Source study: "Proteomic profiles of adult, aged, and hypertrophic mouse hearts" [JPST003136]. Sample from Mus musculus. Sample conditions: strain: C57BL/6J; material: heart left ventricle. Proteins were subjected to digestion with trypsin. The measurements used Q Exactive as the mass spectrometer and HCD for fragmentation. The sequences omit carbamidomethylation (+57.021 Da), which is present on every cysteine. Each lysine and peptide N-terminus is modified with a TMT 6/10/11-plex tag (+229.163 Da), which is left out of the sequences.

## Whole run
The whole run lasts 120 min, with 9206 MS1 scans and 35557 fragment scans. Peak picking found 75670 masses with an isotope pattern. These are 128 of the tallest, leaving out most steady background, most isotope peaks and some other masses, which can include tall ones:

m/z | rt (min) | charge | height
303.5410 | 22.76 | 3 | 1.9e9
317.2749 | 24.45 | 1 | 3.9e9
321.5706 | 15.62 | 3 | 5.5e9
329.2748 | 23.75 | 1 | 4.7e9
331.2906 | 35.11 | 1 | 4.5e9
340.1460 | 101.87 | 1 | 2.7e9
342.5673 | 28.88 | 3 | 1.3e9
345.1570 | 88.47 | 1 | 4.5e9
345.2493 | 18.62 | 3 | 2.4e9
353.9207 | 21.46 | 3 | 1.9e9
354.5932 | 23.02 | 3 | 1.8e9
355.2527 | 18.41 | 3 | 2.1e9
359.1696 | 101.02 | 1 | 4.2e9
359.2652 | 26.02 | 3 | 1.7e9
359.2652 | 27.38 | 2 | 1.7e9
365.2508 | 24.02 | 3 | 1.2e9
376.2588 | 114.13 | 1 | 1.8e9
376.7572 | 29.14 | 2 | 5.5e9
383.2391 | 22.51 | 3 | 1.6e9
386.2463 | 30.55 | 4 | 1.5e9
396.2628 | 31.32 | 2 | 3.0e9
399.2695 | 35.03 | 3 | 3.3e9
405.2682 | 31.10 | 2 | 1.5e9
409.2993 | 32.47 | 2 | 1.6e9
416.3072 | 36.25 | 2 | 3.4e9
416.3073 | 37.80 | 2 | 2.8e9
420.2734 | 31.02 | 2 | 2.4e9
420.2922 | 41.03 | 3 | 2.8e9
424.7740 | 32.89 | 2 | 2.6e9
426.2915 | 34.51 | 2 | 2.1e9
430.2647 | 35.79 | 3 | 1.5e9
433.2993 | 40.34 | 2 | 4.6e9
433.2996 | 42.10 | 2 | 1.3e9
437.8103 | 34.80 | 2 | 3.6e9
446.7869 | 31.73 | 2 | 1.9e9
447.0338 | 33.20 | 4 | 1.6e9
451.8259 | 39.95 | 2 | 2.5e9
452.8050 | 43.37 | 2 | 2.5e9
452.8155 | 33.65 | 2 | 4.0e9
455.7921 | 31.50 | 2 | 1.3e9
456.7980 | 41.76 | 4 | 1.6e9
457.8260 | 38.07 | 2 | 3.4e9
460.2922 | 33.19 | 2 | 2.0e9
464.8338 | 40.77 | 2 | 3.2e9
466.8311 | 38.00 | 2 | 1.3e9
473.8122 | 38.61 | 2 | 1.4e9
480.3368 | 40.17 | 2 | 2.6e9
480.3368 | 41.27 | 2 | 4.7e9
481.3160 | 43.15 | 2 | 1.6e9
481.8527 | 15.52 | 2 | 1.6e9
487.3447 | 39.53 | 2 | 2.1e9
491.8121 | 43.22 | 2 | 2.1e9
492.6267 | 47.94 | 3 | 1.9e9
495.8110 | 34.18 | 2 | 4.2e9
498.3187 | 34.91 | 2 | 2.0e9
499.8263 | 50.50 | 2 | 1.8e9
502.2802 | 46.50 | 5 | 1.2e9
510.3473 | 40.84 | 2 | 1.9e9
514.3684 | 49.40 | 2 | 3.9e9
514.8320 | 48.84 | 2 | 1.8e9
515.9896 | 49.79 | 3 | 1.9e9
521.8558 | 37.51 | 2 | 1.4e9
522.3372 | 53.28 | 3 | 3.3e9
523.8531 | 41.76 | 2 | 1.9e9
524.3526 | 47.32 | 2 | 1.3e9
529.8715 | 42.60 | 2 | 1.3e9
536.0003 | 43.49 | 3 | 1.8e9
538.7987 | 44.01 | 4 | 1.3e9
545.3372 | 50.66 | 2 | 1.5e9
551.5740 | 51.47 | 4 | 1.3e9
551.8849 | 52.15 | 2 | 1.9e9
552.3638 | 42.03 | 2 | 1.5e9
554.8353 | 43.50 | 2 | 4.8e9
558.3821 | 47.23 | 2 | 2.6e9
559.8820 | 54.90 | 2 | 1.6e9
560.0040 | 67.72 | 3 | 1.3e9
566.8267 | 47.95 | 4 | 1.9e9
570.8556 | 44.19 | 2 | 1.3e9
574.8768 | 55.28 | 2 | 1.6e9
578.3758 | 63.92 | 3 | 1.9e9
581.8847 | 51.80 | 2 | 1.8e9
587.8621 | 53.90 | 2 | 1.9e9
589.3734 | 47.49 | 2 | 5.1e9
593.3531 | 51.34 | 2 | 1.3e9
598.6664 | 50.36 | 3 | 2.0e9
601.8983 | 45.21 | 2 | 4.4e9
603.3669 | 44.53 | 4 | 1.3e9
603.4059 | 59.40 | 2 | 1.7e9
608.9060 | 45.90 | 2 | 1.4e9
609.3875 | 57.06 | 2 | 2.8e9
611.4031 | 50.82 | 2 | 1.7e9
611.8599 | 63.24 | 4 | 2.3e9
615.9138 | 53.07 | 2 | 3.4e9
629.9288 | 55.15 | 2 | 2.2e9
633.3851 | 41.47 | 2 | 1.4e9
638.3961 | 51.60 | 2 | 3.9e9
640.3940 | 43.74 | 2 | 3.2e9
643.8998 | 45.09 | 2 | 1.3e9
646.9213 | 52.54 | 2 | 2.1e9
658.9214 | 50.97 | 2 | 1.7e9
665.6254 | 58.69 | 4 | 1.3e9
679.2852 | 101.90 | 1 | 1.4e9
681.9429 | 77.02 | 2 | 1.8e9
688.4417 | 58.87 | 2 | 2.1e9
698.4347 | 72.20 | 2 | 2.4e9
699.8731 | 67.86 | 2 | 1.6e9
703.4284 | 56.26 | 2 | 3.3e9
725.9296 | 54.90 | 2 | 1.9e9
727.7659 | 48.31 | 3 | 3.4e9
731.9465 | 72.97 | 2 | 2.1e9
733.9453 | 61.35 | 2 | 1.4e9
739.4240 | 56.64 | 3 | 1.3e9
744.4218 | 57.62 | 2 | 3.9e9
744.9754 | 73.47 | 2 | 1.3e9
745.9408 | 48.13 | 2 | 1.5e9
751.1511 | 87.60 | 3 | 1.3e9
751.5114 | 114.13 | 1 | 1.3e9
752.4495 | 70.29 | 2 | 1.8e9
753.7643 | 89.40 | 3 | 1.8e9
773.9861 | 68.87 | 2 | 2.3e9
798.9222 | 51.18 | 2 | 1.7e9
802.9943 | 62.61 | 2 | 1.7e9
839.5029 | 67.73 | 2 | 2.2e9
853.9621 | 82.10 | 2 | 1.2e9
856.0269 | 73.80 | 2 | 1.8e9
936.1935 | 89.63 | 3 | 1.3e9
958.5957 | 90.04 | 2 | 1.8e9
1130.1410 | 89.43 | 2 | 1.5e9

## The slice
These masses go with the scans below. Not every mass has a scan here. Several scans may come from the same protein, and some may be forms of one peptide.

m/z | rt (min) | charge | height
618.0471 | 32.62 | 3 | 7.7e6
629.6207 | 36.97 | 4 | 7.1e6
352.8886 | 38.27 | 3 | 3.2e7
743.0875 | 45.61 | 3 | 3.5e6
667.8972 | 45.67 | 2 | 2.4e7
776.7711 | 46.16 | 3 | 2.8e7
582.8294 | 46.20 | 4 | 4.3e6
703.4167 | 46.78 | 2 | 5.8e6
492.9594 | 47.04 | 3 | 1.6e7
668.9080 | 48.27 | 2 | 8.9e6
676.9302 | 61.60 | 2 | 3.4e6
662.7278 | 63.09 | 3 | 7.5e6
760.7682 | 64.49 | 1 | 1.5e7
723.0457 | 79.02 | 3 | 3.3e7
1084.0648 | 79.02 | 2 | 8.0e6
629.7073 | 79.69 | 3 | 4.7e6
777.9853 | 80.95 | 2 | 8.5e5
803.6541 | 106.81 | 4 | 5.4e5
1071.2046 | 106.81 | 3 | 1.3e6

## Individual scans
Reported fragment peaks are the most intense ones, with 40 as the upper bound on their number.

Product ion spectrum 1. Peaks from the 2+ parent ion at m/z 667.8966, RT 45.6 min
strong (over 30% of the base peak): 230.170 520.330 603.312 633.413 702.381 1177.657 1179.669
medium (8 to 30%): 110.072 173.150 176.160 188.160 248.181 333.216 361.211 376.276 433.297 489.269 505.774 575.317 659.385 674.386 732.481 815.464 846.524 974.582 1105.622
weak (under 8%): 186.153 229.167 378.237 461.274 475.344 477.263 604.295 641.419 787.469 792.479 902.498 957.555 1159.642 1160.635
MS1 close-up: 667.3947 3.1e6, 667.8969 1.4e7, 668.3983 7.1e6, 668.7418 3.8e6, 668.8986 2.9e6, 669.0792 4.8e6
Sequences that fit:
* MQNVLSGK, very high
Matched peaks: [(230.170, "tag ion"), (603.312, "b3+"), (520.330, "y3+"), (702.381, "b4+"), (633.413, "y4+"), (376.276, "y1+"), (361.211, "b1+"), (433.297, "y2+"), (333.216, "a1+"), (674.386, "a4+"), (815.464, "b5+"), (489.269, "b2+"), (846.524, "y6+"), (974.582, "y7+"), (659.385, "prec-NH3++"), (575.317, "a3+"), (732.481, "y5+"), (787.469, "a5+"), (957.555, "y7-NH3+"), (461.274, "a2+"), (902.498, "b6+")]

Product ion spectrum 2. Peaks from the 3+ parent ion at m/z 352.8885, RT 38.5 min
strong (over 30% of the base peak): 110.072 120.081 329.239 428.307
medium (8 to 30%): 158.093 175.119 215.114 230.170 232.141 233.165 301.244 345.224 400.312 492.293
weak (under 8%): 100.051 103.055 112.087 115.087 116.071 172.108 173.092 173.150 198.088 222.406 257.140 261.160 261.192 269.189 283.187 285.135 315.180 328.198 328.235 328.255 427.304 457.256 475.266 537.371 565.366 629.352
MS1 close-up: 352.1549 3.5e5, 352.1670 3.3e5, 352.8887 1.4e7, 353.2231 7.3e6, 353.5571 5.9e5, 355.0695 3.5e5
Sequences that fit:
* VVHFLGR, very high
Matched peaks: [(110.072, "Imm-H"), (329.239, "b1+"), (428.307, "b2+"), (120.081, "Imm-F"), (492.293, "y4+"), (230.170, "tag ion"), (345.224, "y3+"), (301.244, "a1+"), (175.119, "y1+"), (158.093, "y1-NH3+"), (232.141, "y2+"), (233.165, "internal FL-CO"), (400.312, "a2+"), (215.114, "y2-NH3+"), (565.366, "b3+"), (328.198, "y3-NH3+"), (283.187, "b3++"), (112.087, "Imm-R-NH3"), (537.371, "a3+"), (315.180, "y5++"), (629.352, "y5+"), (261.160, "internal FL"), (285.135, "internal HF"), (475.266, "y4-NH3+"), (257.140, "internal HF-CO")]

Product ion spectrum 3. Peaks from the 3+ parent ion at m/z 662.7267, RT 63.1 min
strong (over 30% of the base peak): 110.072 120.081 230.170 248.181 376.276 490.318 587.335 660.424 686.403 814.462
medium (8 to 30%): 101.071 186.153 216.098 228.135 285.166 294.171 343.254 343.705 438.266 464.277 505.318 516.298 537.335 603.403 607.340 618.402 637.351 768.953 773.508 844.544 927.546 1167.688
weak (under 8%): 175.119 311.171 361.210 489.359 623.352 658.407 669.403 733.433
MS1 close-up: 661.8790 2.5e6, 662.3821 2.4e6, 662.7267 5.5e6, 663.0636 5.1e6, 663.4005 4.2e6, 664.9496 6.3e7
Sequences that fit:
* GQTAVQISQALGLNK, high
Matched peaks: [(230.170, "tag ion"), (814.462, "b6+"), (587.335, "b4+"), (660.424, "y4+"), (376.276, "y1+"), (686.403, "b5+"), (490.318, "y2+"), (101.071, "Imm-Q"), (773.508, "y5+"), (603.403, "y3+"), (516.298, "b3+"), (927.546, "b7+"), (216.098, "internal SQ"), (228.135, "internal VQ"), (844.544, "y6+"), (658.407, "a5+")]

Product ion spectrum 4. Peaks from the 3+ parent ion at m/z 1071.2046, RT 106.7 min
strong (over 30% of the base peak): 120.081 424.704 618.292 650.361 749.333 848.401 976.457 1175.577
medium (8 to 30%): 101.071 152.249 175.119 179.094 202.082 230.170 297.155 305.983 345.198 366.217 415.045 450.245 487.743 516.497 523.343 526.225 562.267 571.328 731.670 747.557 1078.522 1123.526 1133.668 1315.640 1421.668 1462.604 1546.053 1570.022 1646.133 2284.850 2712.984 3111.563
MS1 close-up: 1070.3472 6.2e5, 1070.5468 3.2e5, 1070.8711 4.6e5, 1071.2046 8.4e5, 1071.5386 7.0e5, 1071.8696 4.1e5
Sequences that fit:
* DASDMVQFINSILDGTVPAQGGDSIFQR picked at isotope +1, high
Matched peaks: [(1175.577, "y11+"), (749.333, "b5+"), (976.457, "b7+"), (618.292, "b4+"), (120.081, "Imm-F"), (650.361, "y5+"), (848.401, "b6+"), (1123.526, "b8+"), (202.082, "internal NS"), (297.155, "internal PAQ"), (101.071, "Imm-Q"), (230.170, "tag ion"), (1078.522, "y10+"), (175.119, "y1+"), (450.245, "y3+"), (345.198, "b1+"), (526.225, "internal PAQGGD")]

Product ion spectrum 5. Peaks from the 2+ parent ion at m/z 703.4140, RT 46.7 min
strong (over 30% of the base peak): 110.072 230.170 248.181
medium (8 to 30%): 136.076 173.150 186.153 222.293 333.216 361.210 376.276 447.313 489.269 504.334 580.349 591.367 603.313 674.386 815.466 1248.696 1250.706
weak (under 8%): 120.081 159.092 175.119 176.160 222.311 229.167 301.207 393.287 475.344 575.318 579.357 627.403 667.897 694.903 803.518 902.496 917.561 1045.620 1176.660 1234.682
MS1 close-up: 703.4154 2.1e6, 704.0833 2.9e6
Against scan 1, the neutral mass is about 71.03 Da heavier. Recurring here: scan 1's b1+, b2+, b3+, b5+ and b6+. Moved by the same mass: that scan's y1+ to 447.313 (y2+ here), y2+ to 504.334 (y3+ here), y3+ to 591.367 (y4+ here), y5+ to 803.518 (y6+ here), y6+ to 917.561 (y7+ here).
Sequences that fit:
* MQNVLSGKA, very high
Matched peaks: [(230.170, "tag ion"), (603.313, "b3+"), (591.367, "y4+"), (361.210, "b1+"), (489.269, "b2+"), (333.216, "a1+"), (815.466, "b5+"), (504.334, "y3+"), (447.313, "y2+"), (902.496, "b6+"), (917.561, "y7+"), (694.903, "prec-NH3++"), (1045.620, "y8+"), (803.518, "y6+"), (575.318, "a3+")]

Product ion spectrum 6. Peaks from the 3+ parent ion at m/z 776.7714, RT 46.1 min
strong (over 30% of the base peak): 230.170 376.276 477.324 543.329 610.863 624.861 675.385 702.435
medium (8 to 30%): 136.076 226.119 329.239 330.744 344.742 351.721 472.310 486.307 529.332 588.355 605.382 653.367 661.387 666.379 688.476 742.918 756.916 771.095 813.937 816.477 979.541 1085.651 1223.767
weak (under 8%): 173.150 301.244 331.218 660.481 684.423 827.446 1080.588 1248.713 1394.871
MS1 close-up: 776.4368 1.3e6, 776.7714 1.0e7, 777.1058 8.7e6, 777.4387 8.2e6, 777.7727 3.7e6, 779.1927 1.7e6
Sequences that fit:
* TKPWNYTYNPQTK, very high
Matched peaks: [(702.435, "y4+"), (230.170, "tag ion"), (543.329, "b5++"), (477.324, "y2+"), (675.385, "b7++"), (624.861, "b6++"), (376.276, "y1+"), (666.379, "b7-H2O++"), (816.477, "y5+"), (688.476, "b2+"), (813.937, "b9++"), (605.382, "y3+"), (136.076, "Imm-Y"), (351.721, "y4++"), (344.742, "b2++"), (1085.651, "b5+"), (588.355, "y3-NH3+"), (226.119, "internal PQ"), (486.307, "b4++"), (756.916, "b8++"), (979.541, "y6+"), (771.095, "prec-NH3+++"), (1080.588, "y7+"), (331.218, "b1+"), (660.481, "a2+"), (684.423, "y4-H2O+"), (1248.713, "b6+")]

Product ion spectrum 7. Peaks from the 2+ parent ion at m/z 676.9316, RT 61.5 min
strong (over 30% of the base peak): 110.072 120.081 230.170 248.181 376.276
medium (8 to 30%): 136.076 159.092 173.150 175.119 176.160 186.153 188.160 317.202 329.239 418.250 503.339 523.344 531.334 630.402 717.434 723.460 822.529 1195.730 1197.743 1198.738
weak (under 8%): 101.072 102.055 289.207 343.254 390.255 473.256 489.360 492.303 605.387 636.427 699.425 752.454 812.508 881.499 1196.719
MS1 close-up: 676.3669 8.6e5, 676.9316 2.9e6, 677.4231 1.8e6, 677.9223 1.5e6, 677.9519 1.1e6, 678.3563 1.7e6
Sequences that fit:
* STIVSIFK, very high
Matched peaks: [(230.170, "tag ion"), (376.276, "y1+"), (120.081, "Imm-F"), (418.250, "b2+"), (523.344, "y2+"), (723.460, "y4+"), (531.334, "b3+"), (630.402, "b4+"), (717.434, "b5+"), (822.529, "y5+"), (317.202, "b1+"), (503.339, "a3+"), (289.207, "a1+"), (636.427, "y3+"), (699.425, "b5-H2O+"), (812.508, "b6-H2O+"), (390.255, "a2+")]

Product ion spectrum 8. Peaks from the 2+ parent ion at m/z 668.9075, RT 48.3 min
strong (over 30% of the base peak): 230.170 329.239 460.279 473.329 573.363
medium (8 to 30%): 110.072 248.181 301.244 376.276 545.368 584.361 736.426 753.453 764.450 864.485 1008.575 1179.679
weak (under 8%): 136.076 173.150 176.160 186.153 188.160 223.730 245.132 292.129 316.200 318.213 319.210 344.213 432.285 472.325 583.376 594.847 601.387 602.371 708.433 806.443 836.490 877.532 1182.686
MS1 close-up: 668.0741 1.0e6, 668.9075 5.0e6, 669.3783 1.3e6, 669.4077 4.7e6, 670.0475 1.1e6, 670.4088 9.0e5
Sequences that fit:
* VMIYQPK, very high
Matched peaks: [(230.170, "tag ion"), (473.329, "y2+"), (460.279, "b2+"), (329.239, "b1+"), (573.363, "b3+"), (301.244, "a1+"), (376.276, "y1+"), (736.426, "b4+"), (864.485, "b5+"), (764.450, "y4+"), (584.361, "y3-NH3+"), (1008.575, "y6+"), (545.368, "a3+"), (836.490, "a5+"), (601.387, "y3+"), (136.076, "Imm-Y"), (583.376, "y3-H2O+"), (708.433, "a4+"), (245.132, "internal MI"), (292.129, "internal YQ"), (877.532, "y5+"), (432.285, "a2+")]

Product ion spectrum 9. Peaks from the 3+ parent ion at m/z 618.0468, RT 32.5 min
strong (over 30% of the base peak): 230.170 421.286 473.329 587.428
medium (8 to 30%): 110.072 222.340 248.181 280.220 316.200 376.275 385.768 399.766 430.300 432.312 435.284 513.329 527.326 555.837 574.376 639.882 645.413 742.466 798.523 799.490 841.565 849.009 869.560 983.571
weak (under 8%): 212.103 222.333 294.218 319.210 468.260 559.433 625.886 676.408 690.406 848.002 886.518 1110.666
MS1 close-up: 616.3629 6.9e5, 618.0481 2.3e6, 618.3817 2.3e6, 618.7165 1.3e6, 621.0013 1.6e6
Sequences that fit:
* KPNAPSGPATPK, very high
Matched peaks: [(473.329, "y2+"), (230.170, "tag ion"), (587.428, "b1+"), (399.766, "b3++"), (555.837, "b7++"), (435.284, "b4++"), (376.275, "y1+"), (574.376, "y3+"), (527.326, "b6++"), (742.466, "y5+"), (799.490, "y6+"), (639.882, "b9++"), (983.571, "y8+"), (869.560, "b4+"), (645.413, "y4+"), (798.523, "b3+"), (841.565, "a4+"), (886.518, "y7+"), (690.406, "b10++"), (294.218, "b1++"), (559.433, "a1+"), (212.103, "internal PN"), (1110.666, "b7+")]

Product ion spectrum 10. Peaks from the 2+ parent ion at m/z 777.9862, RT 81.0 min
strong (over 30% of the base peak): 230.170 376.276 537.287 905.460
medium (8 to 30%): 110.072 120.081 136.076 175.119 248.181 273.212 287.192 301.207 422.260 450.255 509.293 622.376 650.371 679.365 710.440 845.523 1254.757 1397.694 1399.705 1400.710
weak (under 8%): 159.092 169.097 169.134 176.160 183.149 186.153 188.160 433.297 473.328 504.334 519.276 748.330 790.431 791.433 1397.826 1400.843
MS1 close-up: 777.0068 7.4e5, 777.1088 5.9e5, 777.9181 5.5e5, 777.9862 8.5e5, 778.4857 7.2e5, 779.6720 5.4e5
Sequences that fit:
* APALQPLFSLIR, high
Matched peaks: [(230.170, "tag ion"), (120.081, "Imm-F"), (1254.757, "y11+"), (301.207, "b1+"), (273.212, "a1+"), (175.119, "y1+"), (710.440, "b5+"), (845.523, "y7+")]

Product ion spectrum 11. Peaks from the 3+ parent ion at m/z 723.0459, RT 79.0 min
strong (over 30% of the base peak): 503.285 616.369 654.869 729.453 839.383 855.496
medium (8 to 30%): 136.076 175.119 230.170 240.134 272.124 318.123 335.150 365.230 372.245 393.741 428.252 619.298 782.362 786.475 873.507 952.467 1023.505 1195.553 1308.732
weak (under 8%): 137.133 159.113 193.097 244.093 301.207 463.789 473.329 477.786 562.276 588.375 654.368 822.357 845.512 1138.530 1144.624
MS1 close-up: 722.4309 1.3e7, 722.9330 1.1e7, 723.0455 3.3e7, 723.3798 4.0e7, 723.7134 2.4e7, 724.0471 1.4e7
Sequences that fit:
* AAMLLGSVGDALGYGNICR, very high
Matched peaks: [(616.369, "b4+"), (839.383, "y7+"), (503.285, "b3+"), (855.496, "b7-H2O+"), (729.453, "b5+"), (619.298, "y5+"), (786.475, "b6+"), (873.507, "b7+"), (782.362, "y6+"), (372.245, "b2+"), (952.467, "y8+"), (1195.553, "y11+"), (175.119, "y1+"), (1023.505, "y9+"), (136.076, "Imm-Y"), (318.123, "y2-NH3+"), (335.150, "y2+"), (272.124, "internal VGD"), (230.170, "tag ion"), (1144.624, "b10+"), (588.375, "a4+"), (244.093, "internal GDA"), (562.276, "y4+"), (301.207, "b1+"), (822.357, "y7-NH3+"), (845.512, "a7+"), (1138.530, "y10+")]

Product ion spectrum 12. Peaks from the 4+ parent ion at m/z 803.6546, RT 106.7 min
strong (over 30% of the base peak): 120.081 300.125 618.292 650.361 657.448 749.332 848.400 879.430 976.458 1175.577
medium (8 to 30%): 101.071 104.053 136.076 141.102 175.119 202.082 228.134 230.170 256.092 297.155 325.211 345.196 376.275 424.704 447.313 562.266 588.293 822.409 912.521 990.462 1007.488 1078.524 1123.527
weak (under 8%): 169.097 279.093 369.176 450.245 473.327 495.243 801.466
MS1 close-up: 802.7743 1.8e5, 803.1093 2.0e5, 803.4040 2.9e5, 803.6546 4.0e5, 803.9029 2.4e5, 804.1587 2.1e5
Sequences that fit:
* DASDMVQFINSILDGTVPAQGGDSIFQR picked at isotope +1, high
* DASDMVQFIN(deam)SILDGTVPAQGGDSIFQR, very low
Deamidation and a 13C precursor both add about 1 Da.
Matched peaks for the leading candidate: [(749.332, "b5+"), (1175.577, "y11+"), (120.081, "Imm-F"), (976.458, "b7+"), (618.292, "b4+"), (848.400, "b6+"), (879.430, "y8+"), (650.361, "y5+"), (1123.527, "b8+"), (297.155, "internal PAQ"), (101.071, "Imm-Q"), (230.170, "tag ion"), (228.134, "internal VQ"), (588.293, "y11++"), (1078.524, "y10+"), (141.102, "internal PA-CO"), (1007.488, "y9+"), (822.409, "y7+"), (175.119, "y1+"), (990.462, "y9-NH3+"), (202.082, "internal NS"), (104.053, "Imm-M"), (345.196, "b1+"), (169.097, "internal PA"), (495.243, "y9-H2O++"), (450.245, "y3+")]

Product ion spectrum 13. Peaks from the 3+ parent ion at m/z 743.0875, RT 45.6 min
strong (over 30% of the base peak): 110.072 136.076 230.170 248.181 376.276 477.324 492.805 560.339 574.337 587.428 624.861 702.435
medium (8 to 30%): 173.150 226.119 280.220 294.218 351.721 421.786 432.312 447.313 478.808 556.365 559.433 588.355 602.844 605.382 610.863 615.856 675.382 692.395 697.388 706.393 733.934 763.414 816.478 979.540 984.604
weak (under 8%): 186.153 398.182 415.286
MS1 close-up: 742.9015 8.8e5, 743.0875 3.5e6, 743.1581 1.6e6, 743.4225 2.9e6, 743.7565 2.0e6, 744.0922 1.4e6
Compared with scan 6, the neutral mass is about 101.05 Da lighter. Recurring here: that scan's y1+, y2+, y3+, y4+, y4++, y5+ and y6+. Shifted by that mass, divided by the ion's charge: that scan's b2+ to 587.428 (b1+ here), b2++ to 294.218 (b1++ here), b5+ to 984.604 (b4+ here), b5++ to 492.805 (b4++ here), b6++ to 574.337 (b5++ here).
Sequences that fit:
* KPWNYTYNPQTK, very high
Matched peaks: [(230.170, "tag ion"), (702.435, "y4+"), (492.805, "b4++"), (477.324, "y2+"), (587.428, "b1+"), (624.861, "b6++"), (376.276, "y1+"), (574.337, "b5++"), (136.076, "Imm-Y"), (615.856, "b6-H2O++"), (816.478, "y5+"), (763.414, "b8++"), (605.382, "y3+"), (706.393, "b7++"), (979.540, "y6+"), (559.433, "a1+"), (226.119, "internal PQ"), (351.721, "y4++"), (588.355, "y3-NH3+"), (294.218, "b1++"), (984.604, "b4+"), (697.388, "b7-H2O++"), (398.182, "internal PWN")]

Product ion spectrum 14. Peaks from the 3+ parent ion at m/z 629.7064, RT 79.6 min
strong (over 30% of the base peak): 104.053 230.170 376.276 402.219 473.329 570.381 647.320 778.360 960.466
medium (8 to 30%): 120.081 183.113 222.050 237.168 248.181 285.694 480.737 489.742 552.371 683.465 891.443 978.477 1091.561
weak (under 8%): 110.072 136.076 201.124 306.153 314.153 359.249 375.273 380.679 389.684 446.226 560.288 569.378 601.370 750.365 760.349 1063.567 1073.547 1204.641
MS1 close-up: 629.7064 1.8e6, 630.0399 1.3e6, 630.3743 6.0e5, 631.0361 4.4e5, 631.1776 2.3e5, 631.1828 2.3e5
Sequences that fit: unidentified

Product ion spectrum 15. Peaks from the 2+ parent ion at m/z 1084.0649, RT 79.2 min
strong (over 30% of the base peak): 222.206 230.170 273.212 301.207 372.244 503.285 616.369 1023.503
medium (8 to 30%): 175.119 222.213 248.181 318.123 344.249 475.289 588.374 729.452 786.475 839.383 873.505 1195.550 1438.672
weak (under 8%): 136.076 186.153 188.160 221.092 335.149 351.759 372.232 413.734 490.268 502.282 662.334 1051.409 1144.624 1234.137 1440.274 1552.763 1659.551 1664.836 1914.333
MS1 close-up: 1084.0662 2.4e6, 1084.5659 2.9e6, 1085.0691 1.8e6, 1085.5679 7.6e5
The same neutral mass as scan 11, at another charge and at about the same time. Shared peaks include that scan's b6+, b7+, b10+, y1+, y2+, y7+, y9+ and y11+.
Sequences that fit:
* AAMLLGSVGDALGYGNICR, very high
Matched peaks: [(372.244, "b2+"), (503.285, "b3+"), (230.170, "tag ion"), (616.369, "b4+"), (301.207, "b1+"), (1023.503, "y9+"), (273.212, "a1+"), (729.452, "b5+"), (1438.672, "y14+"), (344.249, "a2+"), (475.289, "a3+"), (175.119, "y1+"), (318.123, "y2-NH3+"), (873.505, "b7+"), (786.475, "b6+"), (588.374, "a4+"), (1195.550, "y11+"), (839.383, "y7+"), (1144.624, "b10+"), (335.149, "y2+"), (221.092, "internal GY"), (1664.836, "y16+"), (136.076, "Imm-Y")]

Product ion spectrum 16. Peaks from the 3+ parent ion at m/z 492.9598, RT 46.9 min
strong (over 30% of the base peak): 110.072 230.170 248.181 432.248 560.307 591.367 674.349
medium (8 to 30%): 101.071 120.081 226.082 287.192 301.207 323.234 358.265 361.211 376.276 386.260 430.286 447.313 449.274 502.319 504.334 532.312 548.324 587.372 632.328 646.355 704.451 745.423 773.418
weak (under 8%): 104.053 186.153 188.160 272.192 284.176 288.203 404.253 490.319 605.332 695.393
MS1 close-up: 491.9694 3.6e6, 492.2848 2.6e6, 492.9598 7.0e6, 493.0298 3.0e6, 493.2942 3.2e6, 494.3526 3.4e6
Against scan 5, this peptide measures about 71.04 Da heavier. The peaks in common include that scan's y2+, y3+ and y4+. Shifted by that mass: scan 5's b1+ to 432.248 (b2+ here), b2+ to 560.307 (b3+ here), b3+ to 674.349 (b4+ here).
Sequences that fit:
* AMQNVLSGKA, very high
Matched peaks: [(674.349, "b4+"), (230.170, "tag ion"), (591.367, "y4+"), (560.307, "b3+"), (432.248, "b2+"), (704.451, "y5+"), (504.334, "y3+"), (301.207, "b1+"), (646.355, "a4+"), (773.418, "b5+"), (430.286, "y2-NH3+"), (101.071, "Imm-Q"), (745.423, "a5+"), (447.313, "y2+"), (502.319, "internal SGK"), (532.312, "a3+"), (104.053, "Imm-M"), (404.253, "a2+")]

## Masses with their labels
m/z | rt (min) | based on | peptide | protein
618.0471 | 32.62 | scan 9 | KPNAPSGPATPK | Cavin1
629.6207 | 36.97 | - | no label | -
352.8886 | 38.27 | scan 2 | VVHFLGR | Gyg1
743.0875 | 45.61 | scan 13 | KPWNYTYNPQTK | Gyg1
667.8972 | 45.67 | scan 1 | MQNVLSGK | Ndufa2
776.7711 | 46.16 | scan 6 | TKPWNYTYNPQTK | Gyg1
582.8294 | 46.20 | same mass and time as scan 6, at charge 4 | TKPWNYTYNPQTK | Gyg1
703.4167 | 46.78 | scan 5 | MQNVLSGKA | Ndufa2
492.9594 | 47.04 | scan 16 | AMQNVLSGKA | Ndufa2
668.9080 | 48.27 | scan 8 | VMIYQPK | Cavin1
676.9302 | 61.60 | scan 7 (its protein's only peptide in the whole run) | STIVSIFK | Tmx3 (rests on one peptide)
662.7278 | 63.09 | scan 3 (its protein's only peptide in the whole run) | GQTAVQISQALGLNK | Serpinb9 (rests on one peptide)
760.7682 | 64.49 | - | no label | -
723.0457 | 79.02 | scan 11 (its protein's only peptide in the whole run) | AAMLLGSVGDALGYGNICR | Adprhl1 (rests on one peptide)
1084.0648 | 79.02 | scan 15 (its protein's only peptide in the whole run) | AAMLLGSVGDALGYGNICR | Adprhl1 (rests on one peptide)
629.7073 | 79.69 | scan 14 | no label | -
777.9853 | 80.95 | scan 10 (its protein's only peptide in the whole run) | APALQPLFSLIR | Cnst (rests on one peptide)
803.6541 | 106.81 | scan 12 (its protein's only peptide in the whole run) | DASDMVQFINSILDGTVPAQGGDSIFQR picked at isotope +1 | Tmx3 (rests on one peptide)
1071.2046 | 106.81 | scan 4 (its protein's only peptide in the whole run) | DASDMVQFINSILDGTVPAQGGDSIFQR picked at isotope +1 | Tmx3 (rests on one peptide)

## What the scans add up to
- Scans 1, 5 and 16: 3 peptides of NADH dehydrogenase [ubiquinone] 1 alpha subcomplex subunit 2 (Ndufa2, Q9CQ75). These scans cover residues 90-99 of its 99 residues.
- Scans 2, 6 and 13: 3 peptides of Glycogenin-1 (Gyg1, Q9R062). These scans cover residues 210-229 of its 333 residues.
- Scans 4, 7 and 12: 2 peptides of Protein disulfide-isomerase TMX3 (Tmx3, Q8BXZ1). These scans cover residues 331-358 and 368-375 of its 456 residues.
- Scans 8 and 9: 2 peptides of Caveolae-associated protein 1 (Cavin1, Q3U4N4). These scans cover residues 155-161 and 163-174 of its 195 residues.